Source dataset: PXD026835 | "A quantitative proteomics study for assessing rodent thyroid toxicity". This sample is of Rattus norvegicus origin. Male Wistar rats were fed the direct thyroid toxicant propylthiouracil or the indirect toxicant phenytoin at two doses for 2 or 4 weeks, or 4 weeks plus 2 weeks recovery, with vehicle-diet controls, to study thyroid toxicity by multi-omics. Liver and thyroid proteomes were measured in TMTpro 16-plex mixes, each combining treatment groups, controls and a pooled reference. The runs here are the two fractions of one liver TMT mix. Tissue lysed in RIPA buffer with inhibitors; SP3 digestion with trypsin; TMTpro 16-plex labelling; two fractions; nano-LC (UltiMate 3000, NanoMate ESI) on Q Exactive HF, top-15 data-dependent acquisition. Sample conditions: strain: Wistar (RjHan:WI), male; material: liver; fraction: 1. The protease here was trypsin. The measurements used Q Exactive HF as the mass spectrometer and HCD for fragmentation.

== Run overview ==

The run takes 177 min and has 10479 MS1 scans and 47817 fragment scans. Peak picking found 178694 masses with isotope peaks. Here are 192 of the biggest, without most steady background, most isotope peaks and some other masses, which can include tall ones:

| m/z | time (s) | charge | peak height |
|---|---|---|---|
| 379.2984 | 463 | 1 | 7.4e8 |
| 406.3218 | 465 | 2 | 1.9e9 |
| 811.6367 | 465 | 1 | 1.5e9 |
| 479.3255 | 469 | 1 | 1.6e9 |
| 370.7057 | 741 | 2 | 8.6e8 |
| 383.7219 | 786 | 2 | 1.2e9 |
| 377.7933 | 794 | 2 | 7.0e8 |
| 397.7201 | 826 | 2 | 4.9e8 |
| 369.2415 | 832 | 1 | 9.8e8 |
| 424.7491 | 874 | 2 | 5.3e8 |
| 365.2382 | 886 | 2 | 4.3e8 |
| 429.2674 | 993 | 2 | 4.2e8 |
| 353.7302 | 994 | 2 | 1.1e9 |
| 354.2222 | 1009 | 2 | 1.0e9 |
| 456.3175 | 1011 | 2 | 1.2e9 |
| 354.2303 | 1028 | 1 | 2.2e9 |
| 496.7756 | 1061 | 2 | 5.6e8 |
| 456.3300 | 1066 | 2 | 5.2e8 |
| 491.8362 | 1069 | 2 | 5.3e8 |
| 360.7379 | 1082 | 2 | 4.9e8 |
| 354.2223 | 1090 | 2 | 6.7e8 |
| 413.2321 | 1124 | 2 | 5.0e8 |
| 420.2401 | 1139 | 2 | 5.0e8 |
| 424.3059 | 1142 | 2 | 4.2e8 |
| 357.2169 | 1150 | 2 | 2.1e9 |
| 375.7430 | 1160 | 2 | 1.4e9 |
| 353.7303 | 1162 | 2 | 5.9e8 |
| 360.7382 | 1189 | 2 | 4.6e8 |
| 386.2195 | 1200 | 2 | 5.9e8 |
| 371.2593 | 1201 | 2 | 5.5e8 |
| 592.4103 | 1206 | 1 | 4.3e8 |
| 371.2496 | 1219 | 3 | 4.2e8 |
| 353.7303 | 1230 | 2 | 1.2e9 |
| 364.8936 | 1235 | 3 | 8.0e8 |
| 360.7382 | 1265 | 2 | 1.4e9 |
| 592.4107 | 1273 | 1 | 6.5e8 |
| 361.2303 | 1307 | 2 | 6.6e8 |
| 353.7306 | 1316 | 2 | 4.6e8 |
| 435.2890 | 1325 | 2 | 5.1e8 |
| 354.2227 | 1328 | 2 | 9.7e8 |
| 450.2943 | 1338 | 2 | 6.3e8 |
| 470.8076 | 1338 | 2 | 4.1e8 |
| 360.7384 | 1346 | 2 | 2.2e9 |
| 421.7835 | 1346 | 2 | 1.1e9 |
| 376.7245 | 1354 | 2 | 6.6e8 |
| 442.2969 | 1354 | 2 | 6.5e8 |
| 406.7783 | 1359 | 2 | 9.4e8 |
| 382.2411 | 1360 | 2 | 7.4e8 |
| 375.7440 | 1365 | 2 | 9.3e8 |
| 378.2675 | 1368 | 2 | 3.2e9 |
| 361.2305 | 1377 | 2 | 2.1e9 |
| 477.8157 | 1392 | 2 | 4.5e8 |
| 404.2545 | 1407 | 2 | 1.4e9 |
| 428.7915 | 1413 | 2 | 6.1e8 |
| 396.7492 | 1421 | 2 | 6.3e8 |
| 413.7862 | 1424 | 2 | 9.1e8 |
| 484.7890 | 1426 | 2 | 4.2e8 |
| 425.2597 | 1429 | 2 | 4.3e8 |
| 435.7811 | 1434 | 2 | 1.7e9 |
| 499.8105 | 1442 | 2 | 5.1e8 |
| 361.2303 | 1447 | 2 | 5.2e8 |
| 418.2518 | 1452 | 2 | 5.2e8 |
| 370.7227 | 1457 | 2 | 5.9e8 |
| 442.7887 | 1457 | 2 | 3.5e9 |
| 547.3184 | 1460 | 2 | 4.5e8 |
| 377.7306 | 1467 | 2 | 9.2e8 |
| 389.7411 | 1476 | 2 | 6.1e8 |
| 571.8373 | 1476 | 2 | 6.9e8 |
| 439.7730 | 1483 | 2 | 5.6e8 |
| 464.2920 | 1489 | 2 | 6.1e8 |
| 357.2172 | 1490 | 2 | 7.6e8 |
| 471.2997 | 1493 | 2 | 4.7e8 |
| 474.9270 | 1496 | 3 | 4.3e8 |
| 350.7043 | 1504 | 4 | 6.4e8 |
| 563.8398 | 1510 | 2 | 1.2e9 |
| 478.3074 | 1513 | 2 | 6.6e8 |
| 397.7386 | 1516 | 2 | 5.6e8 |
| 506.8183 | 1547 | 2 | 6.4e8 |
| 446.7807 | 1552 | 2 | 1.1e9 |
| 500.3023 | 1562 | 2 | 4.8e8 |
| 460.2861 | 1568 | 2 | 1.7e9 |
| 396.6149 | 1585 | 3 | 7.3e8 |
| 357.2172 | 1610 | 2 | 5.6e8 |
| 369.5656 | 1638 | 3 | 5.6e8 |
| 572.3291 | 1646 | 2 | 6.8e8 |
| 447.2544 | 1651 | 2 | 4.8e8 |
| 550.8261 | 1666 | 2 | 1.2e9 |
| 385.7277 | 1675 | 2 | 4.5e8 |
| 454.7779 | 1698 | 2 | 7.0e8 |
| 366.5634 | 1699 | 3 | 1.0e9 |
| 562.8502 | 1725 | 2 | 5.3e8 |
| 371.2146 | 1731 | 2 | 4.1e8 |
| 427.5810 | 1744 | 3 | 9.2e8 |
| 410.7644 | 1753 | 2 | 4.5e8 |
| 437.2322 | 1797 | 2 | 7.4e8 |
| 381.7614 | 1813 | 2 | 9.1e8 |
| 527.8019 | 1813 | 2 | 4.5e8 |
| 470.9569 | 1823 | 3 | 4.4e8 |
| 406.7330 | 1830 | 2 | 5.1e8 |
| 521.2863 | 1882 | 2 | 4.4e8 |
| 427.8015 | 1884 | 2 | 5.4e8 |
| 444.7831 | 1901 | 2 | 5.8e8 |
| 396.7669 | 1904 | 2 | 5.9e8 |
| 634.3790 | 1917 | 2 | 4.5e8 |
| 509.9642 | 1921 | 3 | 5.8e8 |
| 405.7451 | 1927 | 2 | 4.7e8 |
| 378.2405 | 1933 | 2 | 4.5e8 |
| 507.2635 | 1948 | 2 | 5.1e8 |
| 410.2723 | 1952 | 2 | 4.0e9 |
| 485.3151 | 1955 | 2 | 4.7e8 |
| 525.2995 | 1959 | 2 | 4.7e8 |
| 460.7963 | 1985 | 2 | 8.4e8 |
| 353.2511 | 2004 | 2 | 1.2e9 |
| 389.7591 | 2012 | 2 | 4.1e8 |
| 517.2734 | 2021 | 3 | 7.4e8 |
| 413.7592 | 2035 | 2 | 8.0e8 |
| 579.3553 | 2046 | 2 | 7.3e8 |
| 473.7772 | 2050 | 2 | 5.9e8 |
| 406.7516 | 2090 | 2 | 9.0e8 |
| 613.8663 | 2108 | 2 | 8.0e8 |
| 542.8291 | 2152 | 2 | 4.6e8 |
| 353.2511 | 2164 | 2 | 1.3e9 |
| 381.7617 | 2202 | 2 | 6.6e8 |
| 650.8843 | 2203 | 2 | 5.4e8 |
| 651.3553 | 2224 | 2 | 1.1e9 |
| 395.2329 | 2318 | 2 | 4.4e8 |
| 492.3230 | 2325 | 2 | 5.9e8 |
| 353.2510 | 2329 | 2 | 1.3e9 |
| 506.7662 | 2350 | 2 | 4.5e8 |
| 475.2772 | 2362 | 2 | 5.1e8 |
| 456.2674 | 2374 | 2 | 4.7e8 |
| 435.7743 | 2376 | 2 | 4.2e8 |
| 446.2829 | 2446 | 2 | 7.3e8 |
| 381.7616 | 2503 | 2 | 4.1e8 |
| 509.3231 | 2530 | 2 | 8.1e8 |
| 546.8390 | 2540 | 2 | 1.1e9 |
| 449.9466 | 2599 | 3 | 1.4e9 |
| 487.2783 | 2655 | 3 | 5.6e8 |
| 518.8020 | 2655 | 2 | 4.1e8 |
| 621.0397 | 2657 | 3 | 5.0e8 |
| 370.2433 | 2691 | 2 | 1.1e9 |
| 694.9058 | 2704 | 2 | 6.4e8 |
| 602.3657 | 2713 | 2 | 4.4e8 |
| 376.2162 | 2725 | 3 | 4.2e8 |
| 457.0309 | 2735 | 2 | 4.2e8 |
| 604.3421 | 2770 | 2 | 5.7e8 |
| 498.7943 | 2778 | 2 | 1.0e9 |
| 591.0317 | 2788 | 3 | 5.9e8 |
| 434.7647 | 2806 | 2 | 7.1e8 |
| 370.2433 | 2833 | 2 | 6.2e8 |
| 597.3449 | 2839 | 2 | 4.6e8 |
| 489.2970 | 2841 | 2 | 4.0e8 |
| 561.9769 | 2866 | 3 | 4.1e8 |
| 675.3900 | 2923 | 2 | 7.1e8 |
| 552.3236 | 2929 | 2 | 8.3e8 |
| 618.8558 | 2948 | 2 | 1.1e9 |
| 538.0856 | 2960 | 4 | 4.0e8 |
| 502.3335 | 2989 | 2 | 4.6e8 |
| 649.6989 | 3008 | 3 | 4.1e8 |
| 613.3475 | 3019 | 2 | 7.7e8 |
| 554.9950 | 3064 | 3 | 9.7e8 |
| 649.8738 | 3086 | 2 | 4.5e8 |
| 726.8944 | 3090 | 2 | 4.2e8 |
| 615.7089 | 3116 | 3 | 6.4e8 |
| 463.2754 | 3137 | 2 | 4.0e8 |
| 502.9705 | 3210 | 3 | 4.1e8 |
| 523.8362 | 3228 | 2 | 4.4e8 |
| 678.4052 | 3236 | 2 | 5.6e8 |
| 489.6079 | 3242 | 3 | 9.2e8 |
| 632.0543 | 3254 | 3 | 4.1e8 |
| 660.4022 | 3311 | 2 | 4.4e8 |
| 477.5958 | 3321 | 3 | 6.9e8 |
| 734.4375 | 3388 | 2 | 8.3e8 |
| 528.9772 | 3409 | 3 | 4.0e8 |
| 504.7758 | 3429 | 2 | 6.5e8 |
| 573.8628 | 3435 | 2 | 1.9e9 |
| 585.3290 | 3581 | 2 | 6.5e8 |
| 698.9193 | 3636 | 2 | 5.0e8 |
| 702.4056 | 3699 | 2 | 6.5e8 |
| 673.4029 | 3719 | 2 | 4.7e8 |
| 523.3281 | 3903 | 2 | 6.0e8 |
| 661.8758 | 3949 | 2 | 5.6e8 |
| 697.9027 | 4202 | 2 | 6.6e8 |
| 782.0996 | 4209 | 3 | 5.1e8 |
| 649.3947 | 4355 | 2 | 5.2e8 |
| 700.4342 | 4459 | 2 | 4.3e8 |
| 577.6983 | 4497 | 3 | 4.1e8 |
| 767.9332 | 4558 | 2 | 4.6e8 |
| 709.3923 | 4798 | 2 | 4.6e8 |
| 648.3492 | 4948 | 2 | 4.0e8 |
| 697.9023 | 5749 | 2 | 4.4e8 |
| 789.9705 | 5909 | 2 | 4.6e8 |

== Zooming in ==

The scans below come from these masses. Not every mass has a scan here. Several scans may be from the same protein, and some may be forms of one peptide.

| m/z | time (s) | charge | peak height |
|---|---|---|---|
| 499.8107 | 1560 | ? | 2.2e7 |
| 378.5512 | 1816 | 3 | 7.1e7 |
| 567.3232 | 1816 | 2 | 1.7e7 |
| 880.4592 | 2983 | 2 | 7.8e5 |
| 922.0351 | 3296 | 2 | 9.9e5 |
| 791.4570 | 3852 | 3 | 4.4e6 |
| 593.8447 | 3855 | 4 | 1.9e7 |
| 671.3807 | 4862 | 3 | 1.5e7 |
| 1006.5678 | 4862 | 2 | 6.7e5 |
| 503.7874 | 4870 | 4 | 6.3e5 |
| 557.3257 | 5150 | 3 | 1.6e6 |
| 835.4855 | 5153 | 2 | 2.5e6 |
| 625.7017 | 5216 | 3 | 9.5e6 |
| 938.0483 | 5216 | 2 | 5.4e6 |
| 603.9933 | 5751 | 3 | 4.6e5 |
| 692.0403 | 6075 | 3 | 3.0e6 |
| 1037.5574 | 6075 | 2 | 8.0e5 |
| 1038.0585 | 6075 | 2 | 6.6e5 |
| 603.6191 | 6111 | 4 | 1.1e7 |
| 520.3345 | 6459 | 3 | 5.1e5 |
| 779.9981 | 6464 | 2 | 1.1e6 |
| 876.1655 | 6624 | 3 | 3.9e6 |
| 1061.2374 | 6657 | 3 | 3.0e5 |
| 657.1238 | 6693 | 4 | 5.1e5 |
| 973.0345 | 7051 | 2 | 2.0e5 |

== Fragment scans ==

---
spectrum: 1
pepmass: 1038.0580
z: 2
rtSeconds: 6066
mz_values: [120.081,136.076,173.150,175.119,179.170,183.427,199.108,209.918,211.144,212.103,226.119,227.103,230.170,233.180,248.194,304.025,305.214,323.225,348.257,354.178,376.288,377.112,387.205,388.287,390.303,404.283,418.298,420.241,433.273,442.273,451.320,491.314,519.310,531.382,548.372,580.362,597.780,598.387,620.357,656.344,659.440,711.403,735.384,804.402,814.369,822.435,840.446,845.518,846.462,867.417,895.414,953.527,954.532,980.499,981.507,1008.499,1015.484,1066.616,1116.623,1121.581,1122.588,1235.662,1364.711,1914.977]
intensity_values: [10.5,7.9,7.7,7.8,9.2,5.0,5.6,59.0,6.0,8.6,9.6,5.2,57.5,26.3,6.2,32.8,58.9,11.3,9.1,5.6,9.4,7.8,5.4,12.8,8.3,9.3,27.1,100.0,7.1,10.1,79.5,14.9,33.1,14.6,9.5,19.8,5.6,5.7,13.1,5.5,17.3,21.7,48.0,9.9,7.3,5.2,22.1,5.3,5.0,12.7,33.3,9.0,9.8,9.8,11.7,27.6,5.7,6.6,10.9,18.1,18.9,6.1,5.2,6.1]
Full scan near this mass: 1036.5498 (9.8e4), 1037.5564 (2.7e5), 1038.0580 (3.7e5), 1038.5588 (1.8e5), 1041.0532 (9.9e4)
Match: [TMTpro]-DVTDC[Carbamidomethyl]LLIEMEK[TMTpro] selected as M+1 (firm)
Annotation:
b1 420.241
y1 451.320
intact tag 305.214
b4 735.384
b5 895.414
b2 519.310
b6 1008.499
y4 840.446
y3 711.403
y2 580.362
b7 13C 1122.588
b7 1121.581
a2 491.314
b3 620.357
a5 867.417
a6 13C 981.507
y5 13C 954.532
a6 980.499
y5 953.527
int. TDC[Carbamidomethyl] 377.112
y6 1066.616
int. C[Carbamidomethyl]LL 387.205
y4-H2O 822.435

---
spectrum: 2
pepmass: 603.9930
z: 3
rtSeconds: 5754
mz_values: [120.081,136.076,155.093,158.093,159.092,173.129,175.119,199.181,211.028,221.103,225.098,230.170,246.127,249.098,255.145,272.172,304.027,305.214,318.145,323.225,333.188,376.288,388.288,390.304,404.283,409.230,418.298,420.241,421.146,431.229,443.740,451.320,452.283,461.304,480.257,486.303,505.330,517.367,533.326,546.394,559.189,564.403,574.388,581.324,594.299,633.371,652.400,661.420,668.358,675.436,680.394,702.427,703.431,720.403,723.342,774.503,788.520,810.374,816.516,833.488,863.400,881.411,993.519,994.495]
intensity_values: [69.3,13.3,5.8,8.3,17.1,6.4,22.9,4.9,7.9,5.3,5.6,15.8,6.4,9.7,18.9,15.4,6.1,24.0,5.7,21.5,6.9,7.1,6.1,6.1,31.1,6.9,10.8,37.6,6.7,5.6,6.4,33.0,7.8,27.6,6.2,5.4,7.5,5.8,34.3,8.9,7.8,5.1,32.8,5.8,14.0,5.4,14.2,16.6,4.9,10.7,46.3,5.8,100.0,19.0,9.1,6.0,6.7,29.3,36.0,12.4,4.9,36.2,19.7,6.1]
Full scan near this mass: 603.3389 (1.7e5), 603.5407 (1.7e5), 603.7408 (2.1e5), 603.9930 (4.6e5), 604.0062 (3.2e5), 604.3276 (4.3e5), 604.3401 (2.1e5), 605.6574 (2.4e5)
Match: [TMTpro]-DLFHC[Carbamidomethyl]LSFTIPR (firm)
Annotation:
immonium F 120.081
b3 680.394
b1 420.241
b2 533.326
intact tag 305.214
y1 175.119
y8 993.519
y6 720.403
y2-NH3 255.145
y2 272.172
a3 652.400
y7 833.488
y1-NH3 158.093
a2 505.330
b4^2 409.230
y5 633.371
y4 486.303
Looks chimeric with: [TMTpro]-VGLELIASENFASR, 3+, precursor 604.01. Ions: y3 333.188, b2 461.304, y4 480.257, b3 574.388, y5 594.299, b4 703.431, y6 723.342, y7 810.374, b5 816.516, y8 881.411, y9 994.495

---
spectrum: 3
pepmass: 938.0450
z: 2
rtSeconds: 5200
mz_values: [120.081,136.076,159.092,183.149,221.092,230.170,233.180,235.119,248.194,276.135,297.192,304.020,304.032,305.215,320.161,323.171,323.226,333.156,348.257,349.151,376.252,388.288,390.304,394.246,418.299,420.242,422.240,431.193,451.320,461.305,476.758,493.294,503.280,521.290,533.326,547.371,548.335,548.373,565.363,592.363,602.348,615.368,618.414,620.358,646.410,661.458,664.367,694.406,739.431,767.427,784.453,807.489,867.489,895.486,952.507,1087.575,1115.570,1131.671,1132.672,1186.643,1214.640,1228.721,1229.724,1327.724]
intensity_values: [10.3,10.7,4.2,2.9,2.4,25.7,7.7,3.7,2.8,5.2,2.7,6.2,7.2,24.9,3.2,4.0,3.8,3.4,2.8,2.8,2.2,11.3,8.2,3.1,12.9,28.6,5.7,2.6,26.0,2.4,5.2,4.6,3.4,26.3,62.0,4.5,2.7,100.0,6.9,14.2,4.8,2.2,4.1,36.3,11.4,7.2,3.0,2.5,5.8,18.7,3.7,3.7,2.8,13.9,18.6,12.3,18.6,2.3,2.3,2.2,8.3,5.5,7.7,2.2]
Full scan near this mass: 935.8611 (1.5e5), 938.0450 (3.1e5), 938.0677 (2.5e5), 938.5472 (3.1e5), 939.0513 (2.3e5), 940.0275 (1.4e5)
Match: [TMTpro]-DTVFQGYVIPK[TMTpro] (firm)
Annotation:
y2 548.373
b3 620.358
b1 420.242
b2 521.290
y1 451.320
intact tag 305.215
b4 767.427
b6 952.507
b7 1115.570
a3 592.363
b5 895.486
a7 1087.575
immonium Y 136.076
immonium F 120.081
b8 1214.640
y3 661.458
a4 739.431
int. FQ 276.135
b3-H2O 602.348
a2 493.294
int. FQG 333.156
b2-H2O 503.280
int. GYV 320.161
int. QGY 349.151
a5 867.489
int. GY 221.092
a8 1186.643
b9 1327.724

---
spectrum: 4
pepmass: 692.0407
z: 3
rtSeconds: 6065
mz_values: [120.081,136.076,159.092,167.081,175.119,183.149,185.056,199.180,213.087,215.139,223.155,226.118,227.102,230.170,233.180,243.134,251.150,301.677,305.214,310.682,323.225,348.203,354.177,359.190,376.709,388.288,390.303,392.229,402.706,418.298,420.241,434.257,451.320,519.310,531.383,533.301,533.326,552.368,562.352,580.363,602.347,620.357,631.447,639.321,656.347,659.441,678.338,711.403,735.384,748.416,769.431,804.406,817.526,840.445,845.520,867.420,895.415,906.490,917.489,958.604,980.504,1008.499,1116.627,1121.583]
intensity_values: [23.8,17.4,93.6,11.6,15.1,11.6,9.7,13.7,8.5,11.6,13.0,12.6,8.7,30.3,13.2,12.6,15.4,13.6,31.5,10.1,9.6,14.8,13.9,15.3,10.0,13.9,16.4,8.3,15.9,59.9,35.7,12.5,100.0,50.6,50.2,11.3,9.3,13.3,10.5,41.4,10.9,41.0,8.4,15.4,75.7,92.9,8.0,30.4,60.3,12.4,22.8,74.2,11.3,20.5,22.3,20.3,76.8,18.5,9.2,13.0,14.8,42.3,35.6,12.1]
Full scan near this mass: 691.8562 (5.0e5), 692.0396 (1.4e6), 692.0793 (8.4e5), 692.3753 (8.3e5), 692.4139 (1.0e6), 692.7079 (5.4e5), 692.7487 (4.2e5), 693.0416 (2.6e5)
Match: [TMTpro]-DVTDC[Carbamidomethyl]LLIEMEK[TMTpro] (firm)
Annotation:
y1 451.320
b5 895.415
b4 735.384
b2 519.310
b6 1008.499
y2 580.363
b3 620.357
b1 420.241
intact tag 305.214
y3 711.403
y4 840.445
a5 867.420
a6 980.504
b7 1121.583
b3-H2O 602.347
y2-H2O 562.352
Looks chimeric with: [TMTpro]-LIQWLPLHLPQQQR, 3+, precursor 692.08. Ions: y1 175.119, b2 531.383, y5 656.347, b3 659.441, y6 769.431, b4 845.520, y7 906.490, b5 958.604, y9 1116.627

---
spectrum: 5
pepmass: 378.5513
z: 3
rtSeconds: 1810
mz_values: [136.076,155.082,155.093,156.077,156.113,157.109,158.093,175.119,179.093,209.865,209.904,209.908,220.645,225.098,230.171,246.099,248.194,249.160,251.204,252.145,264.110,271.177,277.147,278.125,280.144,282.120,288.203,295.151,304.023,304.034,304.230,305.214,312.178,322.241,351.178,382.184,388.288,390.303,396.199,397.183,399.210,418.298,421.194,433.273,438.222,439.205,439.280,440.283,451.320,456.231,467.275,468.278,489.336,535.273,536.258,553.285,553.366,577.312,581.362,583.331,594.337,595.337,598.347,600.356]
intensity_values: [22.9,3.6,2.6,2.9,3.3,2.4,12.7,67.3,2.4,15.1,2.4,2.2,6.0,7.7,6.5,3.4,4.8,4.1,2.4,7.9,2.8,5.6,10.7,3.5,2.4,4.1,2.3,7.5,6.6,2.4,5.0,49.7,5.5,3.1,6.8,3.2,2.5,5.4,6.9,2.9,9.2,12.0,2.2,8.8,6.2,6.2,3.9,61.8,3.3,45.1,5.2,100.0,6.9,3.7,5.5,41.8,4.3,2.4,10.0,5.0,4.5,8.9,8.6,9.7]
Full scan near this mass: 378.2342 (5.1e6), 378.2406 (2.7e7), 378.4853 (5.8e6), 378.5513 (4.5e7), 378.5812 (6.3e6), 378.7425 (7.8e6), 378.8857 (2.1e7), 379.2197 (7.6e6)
Match: [TMTpro]-YLPGSHR (firm)
Annotation:
b1 468.278
y1 175.119
a1 440.283
intact tag 305.214
y4 456.231
y5 553.285
immonium Y 136.076
y1-NH3 158.093
y5^2 277.147
b2 581.362
y3 399.210
int. SH 225.098
y2-NH3 295.151
y4-NH3 439.205
y4-H2O 438.222
y2 312.178
y5-NH3 536.258
a2 553.366
int. GSH 282.120
y5-H2O 535.273
int. PG 155.082
y3-NH3 382.184
int. GSH-H2O 264.110
y1-H2O 157.109

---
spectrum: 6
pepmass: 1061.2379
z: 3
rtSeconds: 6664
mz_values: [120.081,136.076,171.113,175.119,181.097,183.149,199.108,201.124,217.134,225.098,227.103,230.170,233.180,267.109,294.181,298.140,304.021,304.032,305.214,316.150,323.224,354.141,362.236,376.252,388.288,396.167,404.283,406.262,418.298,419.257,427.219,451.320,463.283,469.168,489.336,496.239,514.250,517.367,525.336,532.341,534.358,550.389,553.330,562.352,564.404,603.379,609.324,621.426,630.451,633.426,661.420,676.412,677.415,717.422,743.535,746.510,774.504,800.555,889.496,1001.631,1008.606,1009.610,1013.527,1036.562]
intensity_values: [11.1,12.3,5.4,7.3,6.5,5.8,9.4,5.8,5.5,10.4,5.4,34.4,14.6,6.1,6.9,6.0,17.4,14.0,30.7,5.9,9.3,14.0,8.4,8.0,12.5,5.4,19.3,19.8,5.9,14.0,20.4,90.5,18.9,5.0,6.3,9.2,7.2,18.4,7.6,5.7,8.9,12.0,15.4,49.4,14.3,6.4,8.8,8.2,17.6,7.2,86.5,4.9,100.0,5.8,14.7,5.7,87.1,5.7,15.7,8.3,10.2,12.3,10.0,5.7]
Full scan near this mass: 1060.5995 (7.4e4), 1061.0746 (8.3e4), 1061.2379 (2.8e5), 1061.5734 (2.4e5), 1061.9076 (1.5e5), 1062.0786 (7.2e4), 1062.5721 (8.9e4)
Match: [TMTpro]-GTVVIPTLDSLLYDSHEFPDPEK[TMTpro] selected as M+1 (good)
Annotation:
y3 677.415
y1 451.320
b5 774.504
b4 661.420
b3 562.352
intact tag 305.214
int. PTLD 427.219
b2 463.283
y5 889.496
int. SHE 354.141
immonium Y 136.076
immonium F 120.081
int. SH 225.098
int. PT 199.108
a3 534.358
b1 362.236
int. PTLDS 514.250
a4 633.426
int. PT-H2O 181.097
int. HE 267.109
int. LDS-H2O 298.140
int. LDS 316.150
int. TV 201.124
a5 746.510
y6 1036.562
int. PE 227.103
int. PT-CO 171.113
int. DSHE 469.168

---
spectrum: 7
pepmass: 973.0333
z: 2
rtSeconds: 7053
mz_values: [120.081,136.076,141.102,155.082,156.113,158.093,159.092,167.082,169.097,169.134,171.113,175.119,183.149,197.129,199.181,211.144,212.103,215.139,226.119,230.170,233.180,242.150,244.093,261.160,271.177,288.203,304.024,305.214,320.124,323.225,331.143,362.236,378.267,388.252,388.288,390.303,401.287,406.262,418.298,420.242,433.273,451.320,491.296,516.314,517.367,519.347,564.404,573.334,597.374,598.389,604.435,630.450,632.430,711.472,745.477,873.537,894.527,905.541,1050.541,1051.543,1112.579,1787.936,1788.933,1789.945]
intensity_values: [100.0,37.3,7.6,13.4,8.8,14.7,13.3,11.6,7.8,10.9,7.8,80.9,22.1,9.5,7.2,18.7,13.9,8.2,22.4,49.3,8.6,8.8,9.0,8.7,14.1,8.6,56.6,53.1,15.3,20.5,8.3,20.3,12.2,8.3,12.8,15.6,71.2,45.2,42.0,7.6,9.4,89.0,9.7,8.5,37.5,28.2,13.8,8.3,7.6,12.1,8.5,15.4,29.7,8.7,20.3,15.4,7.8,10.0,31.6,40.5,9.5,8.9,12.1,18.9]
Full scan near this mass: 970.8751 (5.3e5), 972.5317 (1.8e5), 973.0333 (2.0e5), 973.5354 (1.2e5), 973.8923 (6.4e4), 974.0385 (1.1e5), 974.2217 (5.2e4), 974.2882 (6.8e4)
Match: [TMTpro]-TLLFDC[Carbamidomethyl]GLFGDILR selected as M+1 (firm)
Annotation:
immonium F 120.081
y1 175.119
y3 401.287
intact tag 305.214
b1 406.262
y9 13C 1051.543
y9 1050.541
b3 632.430
b2 519.347
int. FGD 320.124
y1-NH3 158.093
y2-NH3 271.177
a1 378.267
y2 288.203
a3 604.435
y4 516.314
int. C[Carbamidomethyl]GL 331.143
y5 573.334
b5 894.527

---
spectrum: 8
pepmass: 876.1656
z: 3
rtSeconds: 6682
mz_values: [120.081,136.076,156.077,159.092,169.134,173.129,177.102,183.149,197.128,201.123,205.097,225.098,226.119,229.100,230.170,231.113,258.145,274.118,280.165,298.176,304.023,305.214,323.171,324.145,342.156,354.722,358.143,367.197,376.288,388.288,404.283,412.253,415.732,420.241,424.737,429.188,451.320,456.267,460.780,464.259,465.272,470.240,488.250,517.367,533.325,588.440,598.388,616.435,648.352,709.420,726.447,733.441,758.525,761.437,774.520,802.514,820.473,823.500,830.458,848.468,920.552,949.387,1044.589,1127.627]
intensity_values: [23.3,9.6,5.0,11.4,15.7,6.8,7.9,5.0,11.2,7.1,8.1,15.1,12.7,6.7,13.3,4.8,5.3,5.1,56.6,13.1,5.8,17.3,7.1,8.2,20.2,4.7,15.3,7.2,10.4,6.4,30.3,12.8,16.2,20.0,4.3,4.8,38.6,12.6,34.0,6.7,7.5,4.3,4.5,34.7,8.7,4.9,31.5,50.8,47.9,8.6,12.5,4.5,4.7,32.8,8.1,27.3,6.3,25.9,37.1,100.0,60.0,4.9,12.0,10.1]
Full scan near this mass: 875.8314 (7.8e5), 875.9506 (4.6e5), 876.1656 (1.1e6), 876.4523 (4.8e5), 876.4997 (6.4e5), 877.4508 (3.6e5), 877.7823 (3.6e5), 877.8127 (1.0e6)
Match: [TMTpro]-DIDLSPVTVGFGSIPPQFK[TMTpro] selected as M+1 (firm)
Annotation:
b5 848.468
y5 920.552
int. LSP-H2O 280.165
b3 648.352
y1 451.320
b5-H2O 830.458
y5^2 460.780
b4 761.437
y2 598.388
y4 823.500
immonium F 120.081
b1 420.241
intact tag 305.214
int. PV-CO 169.134
int. LSP 298.176
y4^2 412.253
int. PQ 226.119
y3 726.447
b7 1044.589
int. PV 197.128
b8-H2O 1127.627
b2 533.325
y3-NH3 709.420
int. GF 205.097
int. GF-CO 177.102
int. PPQ 323.171
int. LS 201.123
int. LS-CO 173.129
a5 820.473
int. TVG 258.145
a4 733.441
int. PPQF 470.240

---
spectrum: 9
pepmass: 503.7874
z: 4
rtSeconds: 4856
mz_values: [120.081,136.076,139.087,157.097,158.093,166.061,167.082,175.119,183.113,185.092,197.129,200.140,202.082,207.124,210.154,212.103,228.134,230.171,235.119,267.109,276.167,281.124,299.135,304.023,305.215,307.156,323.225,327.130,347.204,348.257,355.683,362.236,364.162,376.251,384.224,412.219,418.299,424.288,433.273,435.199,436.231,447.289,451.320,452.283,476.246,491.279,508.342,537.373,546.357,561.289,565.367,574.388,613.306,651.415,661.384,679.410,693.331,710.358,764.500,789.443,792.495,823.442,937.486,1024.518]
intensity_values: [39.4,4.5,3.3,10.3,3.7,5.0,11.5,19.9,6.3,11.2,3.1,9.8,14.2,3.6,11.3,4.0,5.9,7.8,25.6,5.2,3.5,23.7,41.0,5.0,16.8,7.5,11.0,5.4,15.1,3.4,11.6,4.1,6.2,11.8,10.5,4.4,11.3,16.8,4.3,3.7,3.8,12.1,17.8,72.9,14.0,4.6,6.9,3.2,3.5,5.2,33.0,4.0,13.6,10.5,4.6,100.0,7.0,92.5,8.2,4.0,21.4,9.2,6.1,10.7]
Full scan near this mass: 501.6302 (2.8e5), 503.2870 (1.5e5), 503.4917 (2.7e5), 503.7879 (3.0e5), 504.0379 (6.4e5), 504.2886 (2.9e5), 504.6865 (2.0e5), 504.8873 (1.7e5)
Match: [TMTpro]-FINLVPSNLPHEATR (firm)
Annotation:
b3 679.410
y6 710.358
b1 452.283
int. PSN 299.135
immonium F 120.081
b2 565.367
int. PH 235.119
int. PSN-H2O 281.124
b4 792.495
y1 175.119
intact tag 305.215
a1 424.288
y3 347.204
int. SN 202.082
y4 476.246
y5 613.306
y6^2 355.683
int. PS-H2O 167.082
int. PS 185.092
y9 1024.518
a3 651.415
int. PS-CO 157.097
int. IN-CO 200.140
y7 823.442
a4 764.500
y5^2 307.156
y6-NH3 693.331
int. PHE 364.162
y8 937.486
int. IN 228.134
int. HE 267.109
y10^2 561.289
int. PSNL 412.219
y1-NH3 158.093
int. PHEA 435.199
int. PH-CO 207.124
y2 276.167
a2 537.373
int. VP 197.129

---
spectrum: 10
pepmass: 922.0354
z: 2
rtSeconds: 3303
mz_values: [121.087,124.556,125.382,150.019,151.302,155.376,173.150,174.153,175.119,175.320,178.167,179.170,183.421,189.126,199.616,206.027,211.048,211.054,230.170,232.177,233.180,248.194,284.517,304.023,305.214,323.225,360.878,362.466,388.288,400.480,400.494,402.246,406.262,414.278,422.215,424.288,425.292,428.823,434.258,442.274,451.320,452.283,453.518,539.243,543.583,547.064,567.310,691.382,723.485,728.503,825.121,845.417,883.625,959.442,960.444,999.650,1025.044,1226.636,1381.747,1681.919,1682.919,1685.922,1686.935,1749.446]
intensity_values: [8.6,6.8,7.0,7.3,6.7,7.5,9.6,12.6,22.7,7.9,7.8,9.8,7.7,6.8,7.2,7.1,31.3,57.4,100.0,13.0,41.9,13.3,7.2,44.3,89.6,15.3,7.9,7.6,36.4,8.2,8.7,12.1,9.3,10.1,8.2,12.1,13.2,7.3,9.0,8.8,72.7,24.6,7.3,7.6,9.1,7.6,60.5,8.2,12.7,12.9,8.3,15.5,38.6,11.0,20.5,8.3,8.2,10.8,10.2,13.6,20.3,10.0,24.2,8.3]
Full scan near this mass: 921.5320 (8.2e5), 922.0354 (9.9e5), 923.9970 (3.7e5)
Match: [TMTpro]-FDYNDK[TMTpro]K[TMTpro] selected as M+1 (good)
Annotation:
intact tag 305.214
y1 451.320
b2 567.310
y2 883.625
b1 452.283
b5 13C 960.444
a1 424.288
b5 959.442

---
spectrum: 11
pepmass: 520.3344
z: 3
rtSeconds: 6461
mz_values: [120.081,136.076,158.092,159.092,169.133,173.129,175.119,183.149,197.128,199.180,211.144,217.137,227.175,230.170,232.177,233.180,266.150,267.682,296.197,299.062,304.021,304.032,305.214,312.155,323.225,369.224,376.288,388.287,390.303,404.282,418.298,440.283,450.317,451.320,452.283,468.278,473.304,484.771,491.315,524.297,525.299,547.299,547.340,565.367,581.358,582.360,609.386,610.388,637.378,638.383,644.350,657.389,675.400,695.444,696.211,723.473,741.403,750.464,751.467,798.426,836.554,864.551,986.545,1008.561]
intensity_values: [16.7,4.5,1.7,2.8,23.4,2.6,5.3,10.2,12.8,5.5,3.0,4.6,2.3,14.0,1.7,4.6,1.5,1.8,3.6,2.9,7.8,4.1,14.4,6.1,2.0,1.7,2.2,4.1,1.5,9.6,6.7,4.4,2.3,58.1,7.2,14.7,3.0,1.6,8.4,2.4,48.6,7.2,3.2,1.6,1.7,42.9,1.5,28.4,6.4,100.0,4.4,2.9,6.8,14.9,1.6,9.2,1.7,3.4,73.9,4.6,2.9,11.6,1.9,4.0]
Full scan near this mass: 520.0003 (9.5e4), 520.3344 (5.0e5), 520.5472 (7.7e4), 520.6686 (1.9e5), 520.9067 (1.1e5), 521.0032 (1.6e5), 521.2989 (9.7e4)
Match: [TMTpro]-YGLLILMK[TMTpro] (firm)
Annotation:
b3 638.383
b4 751.467
y1 451.320
b2 525.299
y2 582.360
a3 610.388
y3 695.444
b1 468.278
intact tag 305.214
b5 864.551
a4 723.473
int. LL-CO 199.180
immonium Y 136.076
a1 440.283
a5 836.554
int. LL 227.175

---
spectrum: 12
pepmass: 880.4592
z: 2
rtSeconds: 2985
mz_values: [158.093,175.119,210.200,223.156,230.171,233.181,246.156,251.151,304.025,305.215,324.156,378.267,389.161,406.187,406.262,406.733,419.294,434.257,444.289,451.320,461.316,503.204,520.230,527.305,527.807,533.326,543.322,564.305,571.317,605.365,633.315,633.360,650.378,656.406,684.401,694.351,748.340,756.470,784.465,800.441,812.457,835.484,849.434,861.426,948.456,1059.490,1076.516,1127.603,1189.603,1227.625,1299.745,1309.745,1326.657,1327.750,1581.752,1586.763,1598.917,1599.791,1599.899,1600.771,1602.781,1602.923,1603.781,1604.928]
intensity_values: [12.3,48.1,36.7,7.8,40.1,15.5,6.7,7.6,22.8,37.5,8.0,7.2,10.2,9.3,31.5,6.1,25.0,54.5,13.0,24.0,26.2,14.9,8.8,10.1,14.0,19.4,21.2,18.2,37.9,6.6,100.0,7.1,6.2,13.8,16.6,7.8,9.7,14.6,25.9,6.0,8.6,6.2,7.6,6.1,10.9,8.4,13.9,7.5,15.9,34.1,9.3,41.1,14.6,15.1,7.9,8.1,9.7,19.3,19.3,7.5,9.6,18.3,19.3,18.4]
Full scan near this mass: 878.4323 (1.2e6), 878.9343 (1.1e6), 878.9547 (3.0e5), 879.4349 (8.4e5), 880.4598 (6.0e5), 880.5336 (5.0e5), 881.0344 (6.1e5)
Match: [TMTpro]-EHLQSLDINC[Carbamidomethyl]AR (firm)
Annotation:
y5 633.315
b1 434.257
y1 175.119
b2 571.317
intact tag 305.215
a1 406.262
a4 784.465
a2 543.322
b7^2 564.305
b3 684.401
y10 1189.603
y4-NH3 503.204
y11 1326.657
y9 1076.516
a3 656.406
y1-NH3 158.093
y8 948.456
y3-NH3 389.161
y6 748.340
y3 406.187
y4 520.230
b4 812.457
y9-NH3 1059.490
int. HL-CO 223.156
int. HL 251.151
b7 1127.603
y2 246.156
y7 861.426

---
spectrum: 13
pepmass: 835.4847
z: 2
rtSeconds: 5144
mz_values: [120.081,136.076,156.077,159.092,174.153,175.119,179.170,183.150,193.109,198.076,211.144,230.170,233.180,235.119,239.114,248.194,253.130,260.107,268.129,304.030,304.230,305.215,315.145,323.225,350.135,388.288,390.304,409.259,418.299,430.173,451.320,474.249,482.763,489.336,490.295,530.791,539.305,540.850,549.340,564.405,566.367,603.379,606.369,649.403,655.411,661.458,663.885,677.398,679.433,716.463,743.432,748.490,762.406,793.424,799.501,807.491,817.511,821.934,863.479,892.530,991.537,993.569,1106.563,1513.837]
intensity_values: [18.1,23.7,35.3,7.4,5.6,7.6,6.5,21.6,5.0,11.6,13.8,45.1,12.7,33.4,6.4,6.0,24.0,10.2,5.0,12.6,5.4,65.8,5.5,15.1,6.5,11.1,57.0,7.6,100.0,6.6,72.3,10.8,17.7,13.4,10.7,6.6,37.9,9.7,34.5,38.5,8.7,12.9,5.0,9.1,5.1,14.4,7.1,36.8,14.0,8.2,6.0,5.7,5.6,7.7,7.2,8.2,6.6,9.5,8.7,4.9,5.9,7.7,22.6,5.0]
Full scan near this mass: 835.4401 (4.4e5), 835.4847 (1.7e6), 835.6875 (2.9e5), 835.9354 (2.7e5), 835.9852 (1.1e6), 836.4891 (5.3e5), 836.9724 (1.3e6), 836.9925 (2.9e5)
Match: [TMTpro]-IMQWQDIK[TMTpro] (firm)
Annotation:
b1 418.299
y1 451.320
intact tag 305.215
a1 390.304
y2 564.405
b3 677.398
b2 549.340
b6 1106.563
y3 679.433
a3 649.403
b4 863.479
y4 807.491
y5 993.569
immonium W 159.092
int. WQD 430.173
b5 991.537

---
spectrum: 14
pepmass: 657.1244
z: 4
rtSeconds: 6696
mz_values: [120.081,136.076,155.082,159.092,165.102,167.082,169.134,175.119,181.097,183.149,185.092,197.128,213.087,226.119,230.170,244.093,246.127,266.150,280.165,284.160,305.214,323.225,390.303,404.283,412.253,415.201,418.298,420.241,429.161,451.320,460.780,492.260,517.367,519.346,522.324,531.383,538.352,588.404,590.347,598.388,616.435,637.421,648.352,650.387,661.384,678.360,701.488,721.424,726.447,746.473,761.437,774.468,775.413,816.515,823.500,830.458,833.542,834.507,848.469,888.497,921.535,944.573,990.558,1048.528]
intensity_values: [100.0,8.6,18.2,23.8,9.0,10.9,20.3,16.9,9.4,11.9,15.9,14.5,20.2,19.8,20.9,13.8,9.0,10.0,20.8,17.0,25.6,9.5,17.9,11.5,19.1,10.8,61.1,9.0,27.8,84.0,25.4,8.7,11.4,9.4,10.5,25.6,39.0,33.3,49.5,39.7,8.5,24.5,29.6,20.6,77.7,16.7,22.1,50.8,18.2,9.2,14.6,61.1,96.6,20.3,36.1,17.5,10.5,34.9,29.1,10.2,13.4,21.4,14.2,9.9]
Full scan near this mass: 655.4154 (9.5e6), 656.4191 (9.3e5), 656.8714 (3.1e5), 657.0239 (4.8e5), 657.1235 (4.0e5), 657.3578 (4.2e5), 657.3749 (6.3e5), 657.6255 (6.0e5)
Match: [TMTpro]-DIDLSPVTVGFGSIPPQFK[TMTpro] (firm)
Annotation:
immonium F 120.081
y1 451.320
y2 598.388
y4 823.500
b3 648.352
b5 848.469
intact tag 305.214
y5^2 460.780
y4^2 412.253
y3 726.447
b5-H2O 830.458
int. SPV 284.160
b4 761.437
int. SPV-H2O 266.150
b1 420.241

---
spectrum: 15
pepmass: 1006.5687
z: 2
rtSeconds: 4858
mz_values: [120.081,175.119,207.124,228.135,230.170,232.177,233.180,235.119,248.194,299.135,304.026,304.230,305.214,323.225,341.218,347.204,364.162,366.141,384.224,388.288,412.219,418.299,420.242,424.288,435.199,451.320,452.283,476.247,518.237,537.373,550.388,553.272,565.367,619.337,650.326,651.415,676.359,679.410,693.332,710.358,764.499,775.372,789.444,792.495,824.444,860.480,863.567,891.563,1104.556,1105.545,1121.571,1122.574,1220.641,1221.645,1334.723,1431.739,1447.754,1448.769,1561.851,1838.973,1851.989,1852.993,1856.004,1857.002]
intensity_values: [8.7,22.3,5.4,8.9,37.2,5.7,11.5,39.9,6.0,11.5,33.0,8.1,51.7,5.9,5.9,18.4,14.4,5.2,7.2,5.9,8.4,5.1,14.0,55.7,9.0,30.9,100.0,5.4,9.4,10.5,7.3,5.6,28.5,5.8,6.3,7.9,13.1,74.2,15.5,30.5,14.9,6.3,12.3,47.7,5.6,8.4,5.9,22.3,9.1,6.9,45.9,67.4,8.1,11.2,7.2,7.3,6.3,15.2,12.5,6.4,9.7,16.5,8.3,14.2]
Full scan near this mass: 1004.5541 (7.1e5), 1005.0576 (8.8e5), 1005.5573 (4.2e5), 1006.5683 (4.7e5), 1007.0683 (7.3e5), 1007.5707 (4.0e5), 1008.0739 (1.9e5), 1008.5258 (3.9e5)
The same neutral mass as scan 9, at another charge and at about the same time. Shared peaks include that scan's b1, b2, b3, b4, y1, y3, y4 and y6.
Match: [TMTpro]-FINLVPSNLPHEATR (firm)
Annotation:
b1 452.283
b3 679.410
a1 424.288
intact tag 305.214
b4 792.495
y10 1121.571
int. PH 235.119
y6 710.358
b2 565.367
b5 891.563
y1 175.119
y3 347.204
y6-NH3 693.332
a4 764.499
int. PHE 364.162
int. PSN 299.135
y11 13C 1221.645
a2 537.373
int. PHEA 435.199
int. IN 228.135
immonium F 120.081
b13-NH3^2 860.480
int. PSNL 412.219
y11 1220.641
a3 651.415
y13 1447.754
a5 863.567
int. INL 341.218
y4 476.247
int. PH-CO 207.124

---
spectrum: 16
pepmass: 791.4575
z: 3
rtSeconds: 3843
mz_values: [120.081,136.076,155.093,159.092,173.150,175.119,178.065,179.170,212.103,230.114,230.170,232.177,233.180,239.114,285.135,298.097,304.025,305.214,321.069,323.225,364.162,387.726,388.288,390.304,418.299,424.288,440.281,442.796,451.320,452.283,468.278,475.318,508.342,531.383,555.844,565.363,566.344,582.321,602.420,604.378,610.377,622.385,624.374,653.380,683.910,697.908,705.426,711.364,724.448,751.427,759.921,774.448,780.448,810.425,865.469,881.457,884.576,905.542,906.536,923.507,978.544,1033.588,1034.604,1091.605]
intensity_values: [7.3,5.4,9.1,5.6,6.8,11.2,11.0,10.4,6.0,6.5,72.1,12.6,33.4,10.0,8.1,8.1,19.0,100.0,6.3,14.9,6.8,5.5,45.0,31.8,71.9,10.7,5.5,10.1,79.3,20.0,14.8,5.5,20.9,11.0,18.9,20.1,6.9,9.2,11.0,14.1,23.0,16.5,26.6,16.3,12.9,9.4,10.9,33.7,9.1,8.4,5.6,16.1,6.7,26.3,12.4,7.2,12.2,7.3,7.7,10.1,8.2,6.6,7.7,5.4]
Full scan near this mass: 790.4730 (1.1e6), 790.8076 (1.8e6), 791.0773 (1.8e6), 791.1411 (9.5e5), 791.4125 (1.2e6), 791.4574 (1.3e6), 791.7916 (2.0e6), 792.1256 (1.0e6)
Match: [TMTpro]-FK[TMTpro]PEHFLNENGK[TMTpro] (firm)
Annotation:
intact tag 305.214
y1 451.320
b5^2 624.374
y2 508.342
b1 452.283
b4^2 555.844
y3 622.385
y3-H2O 604.378
y5 865.469
a1 424.288
b2^2 442.796
b6^2 697.908
y4 751.427
immonium F 120.081
int. PEH 364.162

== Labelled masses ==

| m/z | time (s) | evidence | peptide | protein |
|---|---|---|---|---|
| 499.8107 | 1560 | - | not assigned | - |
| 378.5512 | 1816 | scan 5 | [TMTpro]-YLPGSHR | Cyp2e1 |
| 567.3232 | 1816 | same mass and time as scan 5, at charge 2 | [TMTpro]-YLPGSHR | Cyp2e1 |
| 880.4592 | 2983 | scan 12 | [TMTpro]-EHLQSLDINC[Carbamidomethyl]AR | Cyp2e1 |
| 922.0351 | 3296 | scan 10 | [TMTpro]-FDYNDK[TMTpro]K[TMTpro] selected as M+1 | Cyp2e1 |
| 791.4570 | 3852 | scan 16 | [TMTpro]-FK[TMTpro]PEHFLNENGK[TMTpro] | Cyp2e1 |
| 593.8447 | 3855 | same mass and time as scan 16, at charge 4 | [TMTpro]-FK[TMTpro]PEHFLNENGK[TMTpro] | Cyp2e1 |
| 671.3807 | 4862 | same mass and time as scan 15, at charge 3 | [TMTpro]-FINLVPSNLPHEATR | Cyp2e1 |
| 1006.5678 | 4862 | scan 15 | [TMTpro]-FINLVPSNLPHEATR | Cyp2e1 |
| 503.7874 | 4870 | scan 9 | [TMTpro]-FINLVPSNLPHEATR | Cyp2e1 |
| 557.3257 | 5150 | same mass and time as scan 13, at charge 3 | [TMTpro]-IMQWQDIK[TMTpro] | Mug1 |
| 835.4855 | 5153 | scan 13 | [TMTpro]-IMQWQDIK[TMTpro] | Mug1 |
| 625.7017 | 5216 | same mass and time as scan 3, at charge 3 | [TMTpro]-DTVFQGYVIPK[TMTpro] | Cyp2e1 |
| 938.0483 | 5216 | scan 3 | [TMTpro]-DTVFQGYVIPK[TMTpro] | Cyp2e1 |
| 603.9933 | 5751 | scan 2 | [TMTpro]-DLFHC[Carbamidomethyl]LSFTIPR | Mug1 |
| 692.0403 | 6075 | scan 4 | [TMTpro]-DVTDC[Carbamidomethyl]LLIEMEK[TMTpro] | Cyp2e1 |
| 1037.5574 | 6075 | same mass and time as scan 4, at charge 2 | [TMTpro]-DVTDC[Carbamidomethyl]LLIEMEK[TMTpro] | Cyp2e1 |
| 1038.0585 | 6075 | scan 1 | [TMTpro]-DVTDC[Carbamidomethyl]LLIEMEK[TMTpro] selected as M+1 | Cyp2e1 |
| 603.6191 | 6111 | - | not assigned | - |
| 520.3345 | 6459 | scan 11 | [TMTpro]-YGLLILMK[TMTpro] | Cyp2e1 |
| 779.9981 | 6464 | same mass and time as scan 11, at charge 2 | [TMTpro]-YGLLILMK[TMTpro] | Cyp2e1 |
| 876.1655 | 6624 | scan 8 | [TMTpro]-DIDLSPVTVGFGSIPPQFK[TMTpro] selected as M+1 | Cyp2e1 |
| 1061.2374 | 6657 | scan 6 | [TMTpro]-GTVVIPTLDSLLYDSHEFPDPEK[TMTpro] selected as M+1 | Cyp2e1 |
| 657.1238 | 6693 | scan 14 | [TMTpro]-DIDLSPVTVGFGSIPPQFK[TMTpro] | Cyp2e1 |
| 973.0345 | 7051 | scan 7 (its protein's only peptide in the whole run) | [TMTpro]-TLLFDC[Carbamidomethyl]GLFGDILR selected as M+1 | Phf11 (rests on one peptide) |

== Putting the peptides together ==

- Scans 1, 3, 4, 5, 6, 8, 9, 10, 11, 12, 14, 15 and 16: 10 peptides of Cytochrome P450 2E1 (Cyp2e1, P05182). These scans cover residues 189-195, 227-233, 252-275, 310-317, 360-420 and 468-486 of its 493 residues.
- Scans 2 and 13: 2 peptides of Murinoglobulin-1 (Mug1, Q03626). These scans cover residues 82-93 and 175-182 of its 1487 residues.